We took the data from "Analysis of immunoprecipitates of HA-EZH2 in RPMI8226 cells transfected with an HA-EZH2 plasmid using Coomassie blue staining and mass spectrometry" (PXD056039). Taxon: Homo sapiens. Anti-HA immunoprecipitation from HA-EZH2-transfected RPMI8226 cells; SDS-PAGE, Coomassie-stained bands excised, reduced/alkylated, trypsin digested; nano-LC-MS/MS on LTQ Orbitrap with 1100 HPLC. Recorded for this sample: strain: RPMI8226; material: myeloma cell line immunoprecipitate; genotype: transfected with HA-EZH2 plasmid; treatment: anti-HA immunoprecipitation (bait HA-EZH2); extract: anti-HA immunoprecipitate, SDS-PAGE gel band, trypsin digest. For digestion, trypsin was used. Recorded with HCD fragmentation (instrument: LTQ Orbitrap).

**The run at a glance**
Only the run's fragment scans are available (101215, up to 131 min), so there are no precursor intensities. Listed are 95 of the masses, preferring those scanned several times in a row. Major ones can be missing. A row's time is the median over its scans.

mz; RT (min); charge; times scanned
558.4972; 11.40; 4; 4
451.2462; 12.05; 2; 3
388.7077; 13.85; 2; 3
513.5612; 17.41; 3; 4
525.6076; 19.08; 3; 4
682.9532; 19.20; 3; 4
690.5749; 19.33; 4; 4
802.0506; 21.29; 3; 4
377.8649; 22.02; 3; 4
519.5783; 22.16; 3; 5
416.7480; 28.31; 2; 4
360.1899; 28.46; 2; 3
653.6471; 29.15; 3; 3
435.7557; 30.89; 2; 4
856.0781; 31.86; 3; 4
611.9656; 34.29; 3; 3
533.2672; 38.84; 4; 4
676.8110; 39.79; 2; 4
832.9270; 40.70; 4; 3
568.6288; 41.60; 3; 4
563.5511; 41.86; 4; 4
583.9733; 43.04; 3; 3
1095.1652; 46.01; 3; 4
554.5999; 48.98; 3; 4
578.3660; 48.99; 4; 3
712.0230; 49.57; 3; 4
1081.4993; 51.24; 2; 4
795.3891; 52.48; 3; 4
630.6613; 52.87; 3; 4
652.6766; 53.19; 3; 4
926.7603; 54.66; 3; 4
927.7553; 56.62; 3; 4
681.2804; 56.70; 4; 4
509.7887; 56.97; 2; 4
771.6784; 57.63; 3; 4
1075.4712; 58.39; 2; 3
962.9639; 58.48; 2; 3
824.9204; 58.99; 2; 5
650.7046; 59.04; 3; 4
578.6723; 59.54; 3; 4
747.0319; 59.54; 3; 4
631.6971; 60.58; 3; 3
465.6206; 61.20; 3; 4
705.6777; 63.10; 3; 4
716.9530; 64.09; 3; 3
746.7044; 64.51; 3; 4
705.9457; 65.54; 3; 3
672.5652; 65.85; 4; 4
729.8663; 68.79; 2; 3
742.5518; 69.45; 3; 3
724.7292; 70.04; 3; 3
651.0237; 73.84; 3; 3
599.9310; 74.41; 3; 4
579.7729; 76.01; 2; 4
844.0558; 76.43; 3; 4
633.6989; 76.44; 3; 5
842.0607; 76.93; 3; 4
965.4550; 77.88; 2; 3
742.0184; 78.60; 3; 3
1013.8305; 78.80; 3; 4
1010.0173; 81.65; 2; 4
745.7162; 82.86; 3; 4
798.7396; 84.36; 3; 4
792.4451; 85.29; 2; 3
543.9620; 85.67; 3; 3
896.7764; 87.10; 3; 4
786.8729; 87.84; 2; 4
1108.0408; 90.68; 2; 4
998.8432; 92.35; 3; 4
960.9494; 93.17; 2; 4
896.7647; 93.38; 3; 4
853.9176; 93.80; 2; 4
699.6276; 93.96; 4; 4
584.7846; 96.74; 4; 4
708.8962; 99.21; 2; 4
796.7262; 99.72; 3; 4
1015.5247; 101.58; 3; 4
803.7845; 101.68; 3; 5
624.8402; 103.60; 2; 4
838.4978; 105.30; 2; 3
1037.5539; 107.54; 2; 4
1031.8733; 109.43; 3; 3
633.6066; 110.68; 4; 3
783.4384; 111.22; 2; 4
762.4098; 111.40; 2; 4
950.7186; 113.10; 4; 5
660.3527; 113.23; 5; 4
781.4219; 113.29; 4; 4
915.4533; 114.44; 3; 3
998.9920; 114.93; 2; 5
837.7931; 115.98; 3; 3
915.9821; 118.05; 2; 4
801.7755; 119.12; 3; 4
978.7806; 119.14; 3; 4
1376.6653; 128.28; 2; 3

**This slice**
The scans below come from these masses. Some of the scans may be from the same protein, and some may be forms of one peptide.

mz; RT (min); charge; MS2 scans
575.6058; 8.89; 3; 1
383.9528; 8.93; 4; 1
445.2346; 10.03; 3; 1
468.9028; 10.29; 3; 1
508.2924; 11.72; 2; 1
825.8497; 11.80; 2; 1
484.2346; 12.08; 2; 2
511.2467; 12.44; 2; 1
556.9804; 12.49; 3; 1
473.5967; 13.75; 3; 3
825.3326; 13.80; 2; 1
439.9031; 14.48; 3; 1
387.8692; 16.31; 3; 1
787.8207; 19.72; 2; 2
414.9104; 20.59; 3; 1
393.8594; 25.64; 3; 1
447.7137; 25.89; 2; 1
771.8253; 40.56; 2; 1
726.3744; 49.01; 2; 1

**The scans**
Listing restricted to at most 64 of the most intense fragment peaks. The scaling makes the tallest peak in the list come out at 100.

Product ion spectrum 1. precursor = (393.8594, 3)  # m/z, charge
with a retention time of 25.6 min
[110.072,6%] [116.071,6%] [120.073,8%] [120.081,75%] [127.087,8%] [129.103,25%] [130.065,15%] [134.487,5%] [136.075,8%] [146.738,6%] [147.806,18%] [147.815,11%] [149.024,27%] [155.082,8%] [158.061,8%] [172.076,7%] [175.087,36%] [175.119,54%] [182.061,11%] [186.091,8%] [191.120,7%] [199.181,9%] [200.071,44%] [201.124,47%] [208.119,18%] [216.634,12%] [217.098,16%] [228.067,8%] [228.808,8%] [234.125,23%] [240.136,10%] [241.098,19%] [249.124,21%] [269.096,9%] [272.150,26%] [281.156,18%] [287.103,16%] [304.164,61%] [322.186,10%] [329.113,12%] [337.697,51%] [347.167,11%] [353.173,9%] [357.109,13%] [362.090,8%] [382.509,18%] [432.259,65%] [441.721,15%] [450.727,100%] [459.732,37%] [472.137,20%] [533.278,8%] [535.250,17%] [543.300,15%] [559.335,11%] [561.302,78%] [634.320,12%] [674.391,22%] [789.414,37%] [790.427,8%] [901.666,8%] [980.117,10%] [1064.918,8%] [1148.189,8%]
Proposed sequence: NFEDLEKER - almost certain
From: Nexilin (NEXN, Q0ZGT2)
Matched peaks: y1 +R = 175.119, y2 +E = 304.164, y3 +K = 432.259, y3 2+ = 216.634, y4 +E = 561.302, y4 2+ = 281.156, y5 +L = 674.391, y5 2+ = 337.697, y6 +D = 789.414, y7 2+ +E = 459.732, y3-NH3 2+ = 208.119, y4-H2O 2+ = 272.150, y7-H2O 2+ = 450.727, a2 = 234.125, imm. F = 120.081

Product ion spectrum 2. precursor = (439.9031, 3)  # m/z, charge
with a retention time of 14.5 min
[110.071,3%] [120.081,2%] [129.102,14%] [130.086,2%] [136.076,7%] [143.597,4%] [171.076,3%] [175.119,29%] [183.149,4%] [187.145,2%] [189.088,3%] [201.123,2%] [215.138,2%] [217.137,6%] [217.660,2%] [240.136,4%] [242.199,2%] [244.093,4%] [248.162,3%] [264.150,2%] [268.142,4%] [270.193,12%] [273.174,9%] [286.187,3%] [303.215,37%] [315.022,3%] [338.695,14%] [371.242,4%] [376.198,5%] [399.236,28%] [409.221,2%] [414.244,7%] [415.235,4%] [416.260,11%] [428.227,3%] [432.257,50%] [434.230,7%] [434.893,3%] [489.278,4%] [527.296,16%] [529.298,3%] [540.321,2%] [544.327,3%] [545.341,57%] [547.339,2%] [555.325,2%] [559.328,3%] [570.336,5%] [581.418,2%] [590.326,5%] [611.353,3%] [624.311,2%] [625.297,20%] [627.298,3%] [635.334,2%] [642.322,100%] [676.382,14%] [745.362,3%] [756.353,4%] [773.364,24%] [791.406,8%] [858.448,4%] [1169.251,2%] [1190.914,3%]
Proposed sequence: RIEQDMLEKR - almost certain
From: Nexilin (NEXN, Q0ZGT2)
Matched peaks: y1 +R = 175.119, y2 +K = 303.215, y3 +E = 432.257, y4 +L = 545.341, y4 2+ = 273.174, y5 +M = 676.382, y5 2+ = 338.695, y6 +D = 791.406, b2 +RI = 270.193, b3 +E = 399.236, b4 +Q = 527.296, b4 2+ = 264.150, b5 +D = 642.322, b6 +M = 773.364, y2-NH3 = 286.187, y2-NH3 2+ = 143.597, y3-H2O = 414.244, y3-NH3 = 415.235, b5-H2O = 624.311, b5-NH3 = 625.297, a2 = 242.199, a3 = 371.242, precursor-NH3 3+ = 434.230, QD internal = 244.093

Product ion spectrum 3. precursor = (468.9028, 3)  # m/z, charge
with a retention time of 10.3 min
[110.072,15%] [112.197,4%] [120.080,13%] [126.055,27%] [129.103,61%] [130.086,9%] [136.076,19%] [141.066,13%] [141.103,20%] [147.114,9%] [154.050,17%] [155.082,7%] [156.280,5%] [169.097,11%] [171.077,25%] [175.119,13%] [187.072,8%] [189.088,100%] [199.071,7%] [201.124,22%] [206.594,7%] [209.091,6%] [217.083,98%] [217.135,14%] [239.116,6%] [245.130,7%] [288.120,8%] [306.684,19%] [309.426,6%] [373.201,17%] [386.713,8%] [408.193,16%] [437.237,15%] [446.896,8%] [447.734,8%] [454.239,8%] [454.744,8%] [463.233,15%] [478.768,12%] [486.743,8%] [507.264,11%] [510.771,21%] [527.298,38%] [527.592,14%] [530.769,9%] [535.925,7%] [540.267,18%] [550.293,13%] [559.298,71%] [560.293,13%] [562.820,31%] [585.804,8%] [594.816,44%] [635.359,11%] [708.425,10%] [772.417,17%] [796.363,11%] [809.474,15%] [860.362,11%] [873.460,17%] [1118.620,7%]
Proposed sequence: SEAPFTHKVNM(ox)K - almost certain
From: Nexilin (NEXN, Q0ZGT2)
Matched peaks: y1 +K = 147.114, y3 +NM(ox) = 408.193, y4 +V = 507.264, y5 +K = 635.359, y6 +H = 772.417, y6 2+ = 386.713, y7 +T = 873.460, y7 2+ = 437.237, y8 2+ +F = 510.771, y9 2+ +P = 559.298, y9 3+ = 373.201, y10 2+ +A = 594.816, b2 +SE = 217.083, b3 +A = 288.120, y1-H2O = 129.103, y1-NH3 = 130.086, y8-CH4SO 2+ = 478.768, y9-CH4SO 2+ = 527.298, y9-H2O 2+ = 550.293, y10-CH4SO 2+ = 562.820, b2-H2O = 199.071, a2 = 189.088, precursor-NH3 3+ = 463.233, AP-CO internal = 141.103, AP internal = 169.097, PF-CO internal = 217.135, TH internal = 239.116, PF internal = 245.130, imm. H = 110.072, imm. F = 120.080

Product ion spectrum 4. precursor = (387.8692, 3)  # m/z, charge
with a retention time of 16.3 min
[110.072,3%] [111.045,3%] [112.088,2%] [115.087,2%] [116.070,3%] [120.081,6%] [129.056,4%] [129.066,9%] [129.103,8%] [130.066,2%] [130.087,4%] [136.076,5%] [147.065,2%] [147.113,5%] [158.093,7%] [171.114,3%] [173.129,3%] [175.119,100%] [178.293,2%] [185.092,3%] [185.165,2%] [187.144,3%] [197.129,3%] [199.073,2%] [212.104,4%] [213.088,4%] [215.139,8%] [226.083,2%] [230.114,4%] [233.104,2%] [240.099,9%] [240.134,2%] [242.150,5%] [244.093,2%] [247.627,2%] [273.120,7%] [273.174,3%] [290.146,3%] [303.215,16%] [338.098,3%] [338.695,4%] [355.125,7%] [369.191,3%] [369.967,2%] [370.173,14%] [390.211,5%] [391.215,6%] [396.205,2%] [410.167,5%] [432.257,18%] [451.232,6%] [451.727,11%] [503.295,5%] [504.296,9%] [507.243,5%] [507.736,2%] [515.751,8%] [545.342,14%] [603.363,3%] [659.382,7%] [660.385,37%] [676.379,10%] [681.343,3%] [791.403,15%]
Relative to scan 2, the neutral mass is about 156.10 Da lighter. The peaks in common include that scan's y1, y2, y3, y4, y4 2+, y5, y5 2+ and y6.
Proposed sequence: IEQDMLEKR - almost certain
From: Nexilin (NEXN, Q0ZGT2)
Matched peaks: y1 +R = 175.119, y2 +K = 303.215, y3 +E = 432.257, y4 +L = 545.342, y4 2+ = 273.174, y5 +M = 676.379, y5 2+ = 338.695, y6 +D = 791.403, y6 2+ = 396.205, y1-NH3 = 158.093, y7-H2O 2+ = 451.232, y7-NH3 2+ = 451.727, y8-H2O 2+ = 515.751, a2 = 215.139, QD internal = 244.093, imm. R-NH3 = 112.088

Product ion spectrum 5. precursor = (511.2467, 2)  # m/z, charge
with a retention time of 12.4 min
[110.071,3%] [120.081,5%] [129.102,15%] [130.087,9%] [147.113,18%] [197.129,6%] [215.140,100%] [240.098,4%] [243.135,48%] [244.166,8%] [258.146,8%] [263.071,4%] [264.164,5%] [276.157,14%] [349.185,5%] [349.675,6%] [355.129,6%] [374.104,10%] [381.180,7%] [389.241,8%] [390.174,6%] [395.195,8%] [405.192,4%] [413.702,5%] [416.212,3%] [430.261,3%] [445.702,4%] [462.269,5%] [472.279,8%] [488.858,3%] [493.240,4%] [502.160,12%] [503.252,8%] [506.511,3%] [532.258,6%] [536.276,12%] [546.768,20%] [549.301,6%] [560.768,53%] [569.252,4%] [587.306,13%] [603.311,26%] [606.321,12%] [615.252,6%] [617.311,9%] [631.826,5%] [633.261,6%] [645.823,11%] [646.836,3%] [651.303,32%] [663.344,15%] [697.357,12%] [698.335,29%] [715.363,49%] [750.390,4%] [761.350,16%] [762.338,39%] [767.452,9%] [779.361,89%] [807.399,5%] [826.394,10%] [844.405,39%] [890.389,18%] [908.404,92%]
Proposed sequence: IEQDM(ox)LEK - almost certain
From: Nexilin (NEXN, Q0ZGT2)
Matched peaks: y1 +K = 147.113, y2 +E = 276.157, y3 +L = 389.241, y4 +M(ox) = 536.276, y5 +D = 651.303, y6 +Q = 779.361, y7 +E = 908.404, b2 +IE = 243.135, b5 +QDM(ox) = 633.261, y1-H2O = 129.102, y1-NH3 = 130.087, y2-H2O = 258.146, y4-CH4SO = 472.279, y5-CH4SO = 587.306, y6-CH4SO = 715.363, y6-H2O = 761.350, y6-NH3 = 762.338, y6-H2O 2+ = 381.180, y7-CH4SO = 844.405, y7-H2O = 890.389, y7-H2O 2+ = 445.702, b5-H2O = 615.252, a2 = 215.140, DM(ox) internal = 263.071

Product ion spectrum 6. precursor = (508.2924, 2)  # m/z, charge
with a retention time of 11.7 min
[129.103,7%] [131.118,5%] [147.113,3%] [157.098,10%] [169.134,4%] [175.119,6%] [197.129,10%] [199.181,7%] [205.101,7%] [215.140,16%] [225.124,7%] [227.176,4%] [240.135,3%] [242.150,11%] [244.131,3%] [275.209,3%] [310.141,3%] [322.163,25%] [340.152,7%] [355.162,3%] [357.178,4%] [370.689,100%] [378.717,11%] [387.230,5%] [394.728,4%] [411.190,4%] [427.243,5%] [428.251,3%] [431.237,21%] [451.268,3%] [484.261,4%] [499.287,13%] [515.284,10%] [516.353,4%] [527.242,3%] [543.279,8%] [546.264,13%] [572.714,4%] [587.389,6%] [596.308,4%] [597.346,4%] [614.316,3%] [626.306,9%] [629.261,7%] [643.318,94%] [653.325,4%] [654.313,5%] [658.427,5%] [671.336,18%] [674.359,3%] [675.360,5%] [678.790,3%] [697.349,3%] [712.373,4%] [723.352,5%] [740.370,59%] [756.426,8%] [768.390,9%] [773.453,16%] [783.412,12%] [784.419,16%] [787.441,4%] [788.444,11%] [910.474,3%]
Proposed sequence: EIDAALQKK - almost certain
From: Nexilin (NEXN, Q0ZGT2)
Matched peaks: y1 +K = 147.113, y2 +K = 275.209, y4 +LQ = 516.353, y5 +A = 587.389, y6 +A = 658.427, y7 +D = 773.453, y7 2+ = 387.230, y1-H2O = 129.103, y7-NH3 = 756.426, y7-NH3 2+ = 378.717, b2-H2O = 225.124, b3-H2O = 340.152, b4-H2O = 411.190, a2 = 215.140, precursor-H2O 2+ = 499.287

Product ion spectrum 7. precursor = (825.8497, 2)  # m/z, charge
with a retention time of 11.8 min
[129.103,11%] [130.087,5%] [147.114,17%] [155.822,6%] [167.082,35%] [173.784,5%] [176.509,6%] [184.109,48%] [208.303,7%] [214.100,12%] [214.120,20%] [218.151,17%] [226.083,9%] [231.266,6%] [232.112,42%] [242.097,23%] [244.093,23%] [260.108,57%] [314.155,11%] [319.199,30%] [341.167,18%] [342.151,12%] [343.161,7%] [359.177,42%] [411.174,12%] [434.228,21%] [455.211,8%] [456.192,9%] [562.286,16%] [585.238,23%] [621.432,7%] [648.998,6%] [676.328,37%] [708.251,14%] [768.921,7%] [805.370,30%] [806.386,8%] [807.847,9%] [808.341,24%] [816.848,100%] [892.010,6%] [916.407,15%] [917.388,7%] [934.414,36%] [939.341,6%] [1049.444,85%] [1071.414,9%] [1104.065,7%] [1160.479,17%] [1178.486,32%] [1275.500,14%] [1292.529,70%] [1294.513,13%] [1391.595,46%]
Proposed sequence: QMVNEDEENQDTAK - almost certain
From: Nexilin (NEXN, Q0ZGT2)
Matched peaks: y1 +K = 147.114, y2 +A = 218.151, y3 +T = 319.199, y4 +D = 434.228, y5 +Q = 562.286, y6 +N = 676.328, y7 +E = 805.370, y8 +E = 934.414, y9 +D = 1049.444, y10 +E = 1178.486, y11 +N = 1292.529, y12 +V = 1391.595, b2 +QM = 260.108, b3 +V = 359.177, y1-H2O = 129.103, y1-NH3 = 130.087, y8-H2O = 916.407, y8-NH3 = 917.388, y10-H2O = 1160.479, y11-NH3 = 1275.500, b2-H2O = 242.097, b3-H2O = 341.167, b3-NH3 = 342.151, b4-H2O = 455.211, b4-NH3 = 456.192, b5-NH3 = 585.238, b9-H2O = 1071.414, a2 = 232.112, precursor-H2O 2+ = 816.848, VN internal = 214.120, NE-H2O internal = 226.083, NE internal = 244.093, VNE internal = 343.161

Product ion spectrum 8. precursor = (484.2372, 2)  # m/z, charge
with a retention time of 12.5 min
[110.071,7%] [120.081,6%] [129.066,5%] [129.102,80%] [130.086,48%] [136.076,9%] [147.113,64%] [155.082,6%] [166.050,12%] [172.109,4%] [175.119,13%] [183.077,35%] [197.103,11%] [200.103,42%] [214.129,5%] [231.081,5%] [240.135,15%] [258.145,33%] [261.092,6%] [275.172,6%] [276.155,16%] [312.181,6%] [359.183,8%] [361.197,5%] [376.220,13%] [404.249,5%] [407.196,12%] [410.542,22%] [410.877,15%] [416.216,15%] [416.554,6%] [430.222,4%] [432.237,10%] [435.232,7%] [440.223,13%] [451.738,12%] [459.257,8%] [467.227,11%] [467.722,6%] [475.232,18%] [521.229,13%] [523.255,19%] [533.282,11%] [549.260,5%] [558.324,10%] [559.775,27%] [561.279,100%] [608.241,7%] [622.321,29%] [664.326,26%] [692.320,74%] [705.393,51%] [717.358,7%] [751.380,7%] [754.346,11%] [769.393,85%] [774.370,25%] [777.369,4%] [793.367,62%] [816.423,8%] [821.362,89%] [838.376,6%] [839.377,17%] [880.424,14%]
Proposed sequence: GRFAEMEK - almost certain
From: Nexilin (NEXN, Q0ZGT2)
Matched peaks: y1 +K = 147.113, y2 +E = 276.155, y3 +M = 407.196, y6 +FAE = 754.346, b2 +GR = 214.129, b3 +F = 361.197, b4 +A = 432.237, b5 +E = 561.279, b6 +M = 692.320, b7 +E = 821.362, y1-H2O = 129.102, y1-NH3 = 130.086, y2-H2O = 258.145, b2-NH3 = 197.103, a5 = 533.282, a6 = 664.326, a7 = 793.367, precursor-H2O 2+ = 475.232, imm. F = 120.081

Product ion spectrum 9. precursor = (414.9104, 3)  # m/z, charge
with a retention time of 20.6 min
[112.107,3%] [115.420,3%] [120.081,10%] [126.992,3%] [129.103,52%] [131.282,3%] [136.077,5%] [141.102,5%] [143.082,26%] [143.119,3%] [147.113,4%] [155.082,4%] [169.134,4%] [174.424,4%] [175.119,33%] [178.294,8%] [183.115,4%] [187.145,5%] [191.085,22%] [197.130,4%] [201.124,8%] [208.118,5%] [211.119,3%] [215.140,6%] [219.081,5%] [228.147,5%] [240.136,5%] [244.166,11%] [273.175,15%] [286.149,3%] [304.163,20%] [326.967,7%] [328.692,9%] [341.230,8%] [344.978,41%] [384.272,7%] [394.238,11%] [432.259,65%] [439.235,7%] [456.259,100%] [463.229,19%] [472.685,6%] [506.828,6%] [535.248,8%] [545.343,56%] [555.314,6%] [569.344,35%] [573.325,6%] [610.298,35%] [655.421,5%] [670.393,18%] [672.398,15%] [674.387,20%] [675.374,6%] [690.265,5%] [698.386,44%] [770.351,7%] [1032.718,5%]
Proposed sequence: RAIDLEIKER - almost certain
From: Nexilin (NEXN, Q0ZGT2)
Matched peaks: y1 +R = 175.119, y2 +E = 304.163, y3 +K = 432.259, y4 +I = 545.343, y4 2+ = 273.175, y5 +E = 674.387, y6 2+ +L = 394.238, b2 +RA = 228.147, b3 +I = 341.230, b4 +D = 456.259, b5 +L = 569.344, b6 +E = 698.386, y2-H2O = 286.149, y3-NH3 2+ = 208.118, y5-H2O 2+ = 328.692, b2-NH3 = 211.119, b4-NH3 = 439.235, a6 = 670.393

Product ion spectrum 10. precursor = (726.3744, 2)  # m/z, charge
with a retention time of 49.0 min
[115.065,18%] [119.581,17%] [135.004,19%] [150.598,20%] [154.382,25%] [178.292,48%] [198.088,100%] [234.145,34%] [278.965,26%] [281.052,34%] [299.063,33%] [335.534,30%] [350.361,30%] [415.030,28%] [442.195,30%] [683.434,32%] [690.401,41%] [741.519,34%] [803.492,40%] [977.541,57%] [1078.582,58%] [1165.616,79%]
Proposed sequence: GSAASTC(pam)ILTIESK - about even
From: Nexilin (NEXN, Q0ZGT2), if the peptide is right
Matched peaks: y2 +SK = 234.145, y6 = 690.401, y7 +I = 803.492, y8 +C(pam) = 977.541, y9 +T = 1078.582, y10 +S = 1165.616, b3-H2O = 198.088

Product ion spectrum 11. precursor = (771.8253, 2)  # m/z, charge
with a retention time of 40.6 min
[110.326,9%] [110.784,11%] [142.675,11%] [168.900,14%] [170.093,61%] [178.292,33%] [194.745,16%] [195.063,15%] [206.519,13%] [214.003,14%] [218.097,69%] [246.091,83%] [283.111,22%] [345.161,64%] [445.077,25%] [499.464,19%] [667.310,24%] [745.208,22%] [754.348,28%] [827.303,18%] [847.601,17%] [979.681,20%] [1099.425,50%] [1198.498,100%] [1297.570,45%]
Proposed sequence: NMVVDDDSPEMYK - highly likely
From: Nexilin (NEXN, Q0ZGT2)
Matched peaks: y5 = 667.310, y6 +S = 754.348, y9 +DDD = 1099.425, y10 +V = 1198.498, y11 +V = 1297.570, b2 +NM = 246.091, b3 +V = 345.161, a2 = 218.097

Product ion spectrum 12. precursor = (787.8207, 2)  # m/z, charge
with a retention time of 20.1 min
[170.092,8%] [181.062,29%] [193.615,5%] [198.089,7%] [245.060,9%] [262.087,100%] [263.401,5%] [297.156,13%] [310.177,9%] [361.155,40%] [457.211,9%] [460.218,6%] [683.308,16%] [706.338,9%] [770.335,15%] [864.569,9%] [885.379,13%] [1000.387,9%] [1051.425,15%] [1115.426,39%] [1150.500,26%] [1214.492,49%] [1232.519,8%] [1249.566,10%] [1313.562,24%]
Proposed sequence: NM(ox)VVDDDSPEM(ox)YK - almost certain
From: Nexilin (NEXN, Q0ZGT2)
Matched peaks: y2 +YK = 310.177, y3 +M(ox) = 457.211, y5 +PE = 683.308, y6 +S = 770.335, y7 +D = 885.379, y8 +D = 1000.387, y9 +D = 1115.426, y10 +V = 1214.492, y11 +V = 1313.562, b2 +NM(ox) = 262.087, b3 +V = 361.155, b4 +V = 460.218, y6-CH4SO = 706.338, y9-CH4SO = 1051.425, y10-CH4SO = 1150.500, y11-CH4SO = 1249.566, b2-CH4SO = 198.089, b2-NH3 = 245.060, b3-CH4SO = 297.156

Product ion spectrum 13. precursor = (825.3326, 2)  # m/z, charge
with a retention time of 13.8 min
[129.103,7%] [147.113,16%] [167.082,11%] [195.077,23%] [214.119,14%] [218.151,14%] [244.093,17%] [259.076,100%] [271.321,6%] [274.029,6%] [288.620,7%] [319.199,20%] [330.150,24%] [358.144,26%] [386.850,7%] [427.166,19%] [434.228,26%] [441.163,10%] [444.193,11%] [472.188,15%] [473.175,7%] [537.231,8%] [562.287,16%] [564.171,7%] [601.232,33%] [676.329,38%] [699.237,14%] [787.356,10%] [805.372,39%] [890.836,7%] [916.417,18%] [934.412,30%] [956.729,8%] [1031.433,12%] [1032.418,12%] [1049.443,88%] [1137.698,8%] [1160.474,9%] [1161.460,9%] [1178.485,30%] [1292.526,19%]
Compared with scan 7, this peptide measures about 1.03 Da lighter. Shared peaks include scan 7's y4, y5, y6, y7, y8, y9, y10 and y11. Moved by the same mass: that scan's b2 to 259.076, b3 to 358.144.
Proposed sequence: (pyro)-QM(ox)VNEDEENQDTAK - almost certain
From: Nexilin (NEXN, Q0ZGT2)
Matched peaks: y1 +K = 147.113, y2 +A = 218.151, y3 +T = 319.199, y4 +D = 434.228, y5 +Q = 562.287, y6 +N = 676.329, y7 +E = 805.372, y8 +E = 934.412, y9 +D = 1049.443, y10 +E = 1178.485, y11 +N = 1292.526, b2 +(pyro)-QM(ox) = 259.076, b3 +V = 358.144, b4 +N = 472.188, b5 +E = 601.232, y1-H2O = 129.103, y7-H2O = 787.356, y9-H2O = 1031.433, y9-NH3 = 1032.418, y10-H2O = 1160.474, y10-NH3 = 1161.460, b2-CH4SO = 195.077, b5-CH4SO = 537.231, b6-NH3 = 699.237, a3 = 330.150, a4 = 444.193, VN internal = 214.119, NE internal = 244.093

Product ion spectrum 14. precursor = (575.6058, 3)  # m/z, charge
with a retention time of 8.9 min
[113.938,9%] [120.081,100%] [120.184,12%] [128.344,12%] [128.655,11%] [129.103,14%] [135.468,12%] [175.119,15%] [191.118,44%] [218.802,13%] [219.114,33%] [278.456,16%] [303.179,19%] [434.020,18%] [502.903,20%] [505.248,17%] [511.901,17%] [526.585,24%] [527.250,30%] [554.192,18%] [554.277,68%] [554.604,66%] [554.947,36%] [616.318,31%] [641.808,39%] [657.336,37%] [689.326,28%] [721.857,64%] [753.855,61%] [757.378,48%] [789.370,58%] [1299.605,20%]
Proposed sequence: FAEM(ox)EKQRQEEQR - highly likely
From: Nexilin (NEXN, Q0ZGT2)
Matched peaks: y1 +R = 175.119, y2 +Q = 303.179, y5 +QEE = 689.326, y11 2+ = 753.855, y11 3+ = 502.903, y12 2+ +A = 789.370, y12 3+ = 526.585, b2 +FA = 219.114, y11-CH4SO 2+ = 721.857, y12-CH4SO 2+ = 757.378, a2 = 191.118, precursor-CH4SO 3+ = 554.277, imm. F = 120.081

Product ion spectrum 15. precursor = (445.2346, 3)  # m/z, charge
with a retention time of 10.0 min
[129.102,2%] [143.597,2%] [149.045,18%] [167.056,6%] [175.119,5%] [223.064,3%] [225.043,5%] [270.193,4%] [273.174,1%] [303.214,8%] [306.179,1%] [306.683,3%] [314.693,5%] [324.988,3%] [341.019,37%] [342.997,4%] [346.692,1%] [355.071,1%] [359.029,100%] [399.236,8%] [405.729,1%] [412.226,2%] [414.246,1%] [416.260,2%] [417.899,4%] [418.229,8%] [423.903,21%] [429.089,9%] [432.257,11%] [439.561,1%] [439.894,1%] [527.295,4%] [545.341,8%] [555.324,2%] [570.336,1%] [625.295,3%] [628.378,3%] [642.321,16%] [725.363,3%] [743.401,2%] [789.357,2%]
Against scan 2, the neutral mass is about 15.99 Da heavier. Recurring here: scan 2's b3, b4, b5, y1, y2, y3, y4 and y4 2+. Shifted by that mass, divided by the ion's charge: that scan's b6 to 789.357, y5 2+ to 346.692.
Proposed sequence: RIEQDM(ox)LEKR - almost certain
From: Nexilin (NEXN, Q0ZGT2)
Matched peaks: y1 +R = 175.119, y2 +K = 303.214, y3 +E = 432.257, y4 +L = 545.341, y4 2+ = 273.174, y5 2+ +M(ox) = 346.692, b2 +RI = 270.193, b3 +E = 399.236, b4 +Q = 527.295, b5 +D = 642.321, b6 +M(ox) = 789.357, y2-NH3 2+ = 143.597, y3-H2O = 414.246, y5-CH4SO = 628.378, y5-CH4SO 2+ = 314.693, y6-CH4SO = 743.401, b5-NH3 = 625.295, b6-CH4SO = 725.363, precursor-CH4SO 3+ = 423.903, precursor-NH3 3+ = 439.561, precursor-NH3 3+ M+1 = 439.894

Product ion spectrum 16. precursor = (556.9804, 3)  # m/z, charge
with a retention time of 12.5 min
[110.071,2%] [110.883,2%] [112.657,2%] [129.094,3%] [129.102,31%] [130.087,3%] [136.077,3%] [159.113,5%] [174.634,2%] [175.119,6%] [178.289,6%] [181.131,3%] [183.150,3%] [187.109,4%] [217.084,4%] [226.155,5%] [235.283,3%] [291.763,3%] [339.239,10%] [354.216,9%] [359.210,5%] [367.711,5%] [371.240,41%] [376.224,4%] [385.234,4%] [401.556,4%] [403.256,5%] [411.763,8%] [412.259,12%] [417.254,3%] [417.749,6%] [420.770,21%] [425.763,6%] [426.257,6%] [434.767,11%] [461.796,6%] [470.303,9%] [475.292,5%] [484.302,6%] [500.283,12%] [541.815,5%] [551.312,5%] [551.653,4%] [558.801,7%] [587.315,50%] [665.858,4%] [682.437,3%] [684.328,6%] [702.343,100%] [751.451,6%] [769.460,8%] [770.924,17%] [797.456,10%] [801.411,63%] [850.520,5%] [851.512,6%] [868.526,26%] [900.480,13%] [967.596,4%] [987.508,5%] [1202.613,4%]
Proposed sequence: KPLKNTSVVDSEPVR - almost certain
From: Nexilin (NEXN, Q0ZGT2)
Matched peaks: y1 +R = 175.119, y3 +PV = 371.240, y4 +E = 500.283, y5 +S = 587.315, y6 +D = 702.343, y7 +V = 801.411, y8 +V = 900.480, y9 +S = 987.508, y11 +NT = 1202.613, y12 2+ +K = 665.858, y14 2+ +PL = 770.924, b2 +KP = 226.155, b3 +L = 339.239, b7 = 769.460, b7 2+ = 385.234, b8 +V = 868.526, b8 2+ = 434.767, b9 +V = 967.596, b9 2+ = 484.302, b10 2+ +D = 541.815, y3-NH3 = 354.216, y6-H2O = 684.328, b7-H2O = 751.451, b7-H2O 2+ = 376.224, b8-H2O = 850.520, b8-H2O 2+ = 425.763, b8-NH3 2+ = 426.257, b9-H2O 2+ = 475.292, precursor-NH3 3+ = 551.312, SV-CO internal = 159.113, SV internal = 187.109, SE internal = 217.084

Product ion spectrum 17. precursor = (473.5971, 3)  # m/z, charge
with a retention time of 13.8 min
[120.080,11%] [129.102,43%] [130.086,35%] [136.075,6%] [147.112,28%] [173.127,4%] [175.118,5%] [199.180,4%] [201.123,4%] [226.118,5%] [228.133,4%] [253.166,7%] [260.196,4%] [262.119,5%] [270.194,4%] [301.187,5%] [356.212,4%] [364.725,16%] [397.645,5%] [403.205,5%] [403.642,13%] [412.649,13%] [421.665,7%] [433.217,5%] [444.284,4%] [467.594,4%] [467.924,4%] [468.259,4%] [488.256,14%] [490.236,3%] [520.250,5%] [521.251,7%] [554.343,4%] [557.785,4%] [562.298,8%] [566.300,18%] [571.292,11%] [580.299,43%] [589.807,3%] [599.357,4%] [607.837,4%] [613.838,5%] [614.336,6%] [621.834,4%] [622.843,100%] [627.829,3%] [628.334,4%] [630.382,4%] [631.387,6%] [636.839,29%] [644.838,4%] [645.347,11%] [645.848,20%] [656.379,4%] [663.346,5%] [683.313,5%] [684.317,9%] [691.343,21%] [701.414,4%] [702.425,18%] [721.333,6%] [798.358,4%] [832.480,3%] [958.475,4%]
Proposed sequence: IRYEEQRPSLK - almost certain
From: Nexilin (NEXN, Q0ZGT2)
Matched peaks: y1 +K = 147.112, y2 +L = 260.196, y4 +PS = 444.284, y6 2+ +QR = 364.725, b2 +IR = 270.194, b4 +YE = 562.298, b5 +E = 691.343, b7 2+ +QR = 488.256, b9 2+ +PS = 580.299, b10 2+ +L = 636.839, y1-H2O = 129.102, y1-NH3 = 130.086, y6-NH3 2+ = 356.212, y9-H2O 2+ = 566.300, y10-NH3 2+ = 644.838, b2-NH3 = 253.166, b7-NH3 = 958.475, b9-H2O 2+ = 571.292, b10-H2O 2+ = 627.829, b10-NH3 2+ = 628.334, a5 = 663.346, precursor-H2O 3+ = 467.594, precursor-NH3 3+ = 467.924, SL-CO internal = 173.127, SL internal = 201.123, imm. Y = 136.075, precursor-NH3 3+ M+1 = 468.259

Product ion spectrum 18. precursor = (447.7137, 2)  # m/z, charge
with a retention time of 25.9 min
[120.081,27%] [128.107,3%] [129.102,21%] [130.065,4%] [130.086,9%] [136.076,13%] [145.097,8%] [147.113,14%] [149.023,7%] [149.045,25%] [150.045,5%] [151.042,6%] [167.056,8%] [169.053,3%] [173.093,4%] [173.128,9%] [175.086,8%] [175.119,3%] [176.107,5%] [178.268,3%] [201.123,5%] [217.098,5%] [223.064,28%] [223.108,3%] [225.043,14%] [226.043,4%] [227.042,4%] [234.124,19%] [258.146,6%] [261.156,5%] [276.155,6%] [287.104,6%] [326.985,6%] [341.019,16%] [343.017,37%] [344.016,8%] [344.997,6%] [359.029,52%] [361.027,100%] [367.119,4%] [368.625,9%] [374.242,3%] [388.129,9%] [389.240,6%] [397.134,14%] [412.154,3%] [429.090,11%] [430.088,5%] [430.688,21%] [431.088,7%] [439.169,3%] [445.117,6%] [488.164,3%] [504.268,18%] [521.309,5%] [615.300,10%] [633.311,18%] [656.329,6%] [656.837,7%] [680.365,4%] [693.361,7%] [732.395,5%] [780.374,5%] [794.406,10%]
Relative to scan 1, the neutral mass is about 285.14 Da lighter. Shifted by that mass: that scan's y3 to 147.113 (y1 here), y4 to 276.155 (y2 here), y5 to 389.240 (y3 here), y6 to 504.268 (y4 here).
Proposed sequence: NFEDLEK - almost certain
From: Nexilin (NEXN, Q0ZGT2)
Matched peaks: y1 +K = 147.113, y2 +E = 276.155, y3 +L = 389.240, y4 +D = 504.268, y5 +E = 633.311, y6 +F = 780.374, y1-H2O = 129.102, y1-NH3 = 130.086, y2-H2O = 258.146, y5-H2O = 615.300, a2 = 234.124, imm. F = 120.081

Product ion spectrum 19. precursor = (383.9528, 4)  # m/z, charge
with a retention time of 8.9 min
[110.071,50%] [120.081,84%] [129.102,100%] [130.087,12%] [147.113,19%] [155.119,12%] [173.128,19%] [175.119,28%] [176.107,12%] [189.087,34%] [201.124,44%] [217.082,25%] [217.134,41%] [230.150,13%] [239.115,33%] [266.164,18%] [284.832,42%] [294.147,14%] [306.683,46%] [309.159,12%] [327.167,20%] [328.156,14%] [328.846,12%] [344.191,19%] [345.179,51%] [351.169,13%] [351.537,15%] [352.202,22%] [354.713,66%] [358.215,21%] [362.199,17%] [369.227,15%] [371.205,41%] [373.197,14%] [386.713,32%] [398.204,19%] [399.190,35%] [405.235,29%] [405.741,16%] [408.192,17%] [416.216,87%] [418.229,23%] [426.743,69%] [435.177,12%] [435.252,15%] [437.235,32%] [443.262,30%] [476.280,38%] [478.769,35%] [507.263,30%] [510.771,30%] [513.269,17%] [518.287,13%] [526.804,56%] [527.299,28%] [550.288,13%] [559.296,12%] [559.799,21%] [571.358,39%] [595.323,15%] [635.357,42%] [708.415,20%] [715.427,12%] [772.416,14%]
Compared with scan 3, this peptide measures about 128.10 Da heavier. Shared peaks include scan 3's y4, y5, y6, y6 2+, y7 2+, y8 2+, y9 2+ and y9 3+. Moved by the same mass: that scan's b2 to 345.179 (b3 here), b3 to 416.216 (b4 here).
Proposed sequence: KSEAPFTHKVNM(ox)K - almost certain
From: Nexilin (NEXN, Q0ZGT2)
Matched peaks: y1 +K = 147.113, y2 +M(ox) = 294.147, y3 +N = 408.192, y4 +V = 507.263, y5 +K = 635.357, y6 +H = 772.416, y6 2+ = 386.713, y7 2+ +T = 437.235, y8 2+ +F = 510.771, y9 2+ +P = 559.296, y9 3+ = 373.197, b3 +KSE = 345.179, b4 +A = 416.216, b5 +P = 513.269, y1-H2O = 129.102, y1-NH3 = 130.087, y2-CH4SO = 230.150, y3-CH4SO = 344.191, y4-CH4SO = 443.262, y5-CH4SO = 571.358, y6-CH4SO = 708.415, y6-CH4SO 2+ = 354.713, y7-CH4SO 2+ = 405.235, y8-CH4SO 2+ = 478.769, y9-CH4SO 2+ = 527.299, y9-H2O 2+ = 550.288, b3-H2O = 327.167, b3-NH3 = 328.156, b4-H2O = 398.204, b4-NH3 = 399.190, imm. H = 110.071, imm. F = 120.081

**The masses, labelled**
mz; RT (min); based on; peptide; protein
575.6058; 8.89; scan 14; FAEM(ox)EKQRQEEQR; NEXN
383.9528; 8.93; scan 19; KSEAPFTHKVNM(ox)K; NEXN
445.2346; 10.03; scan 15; RIEQDM(ox)LEKR; NEXN
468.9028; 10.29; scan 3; SEAPFTHKVNM(ox)K; NEXN
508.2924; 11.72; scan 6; EIDAALQKK; NEXN
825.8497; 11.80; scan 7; QMVNEDEENQDTAK; NEXN
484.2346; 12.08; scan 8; GRFAEMEK; NEXN
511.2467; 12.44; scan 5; IEQDM(ox)LEK; NEXN
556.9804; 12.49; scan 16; KPLKNTSVVDSEPVR; NEXN
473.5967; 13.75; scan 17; IRYEEQRPSLK; NEXN
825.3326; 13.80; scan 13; (pyro)-QM(ox)VNEDEENQDTAK; NEXN
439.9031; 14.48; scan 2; RIEQDMLEKR; NEXN
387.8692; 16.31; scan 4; IEQDMLEKR; NEXN
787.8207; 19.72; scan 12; NM(ox)VVDDDSPEM(ox)YK; NEXN
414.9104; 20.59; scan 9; RAIDLEIKER; NEXN
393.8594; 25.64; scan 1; NFEDLEKER; NEXN
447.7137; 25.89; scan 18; NFEDLEK; NEXN
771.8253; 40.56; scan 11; NMVVDDDSPEMYK; NEXN
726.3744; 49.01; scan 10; GSAASTC(pam)ILTIESK (only a guess); NEXN, if the peptide is right

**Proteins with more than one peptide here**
- Scans 1, 2, 3, 4, 5, 6, 7, 8, 9, 11, 12, 13, 14, 15, 16, 17, 18 and 19: 15 peptides of Nexilin (NEXN, Q0ZGT2). These scans cover residues 104-118, 128-137, 188-196, 210-220, 287-300, 350-362, 475-484, 502-514, 546-554 and 586-600 of its 675 residues. Scan 10 may belong here too.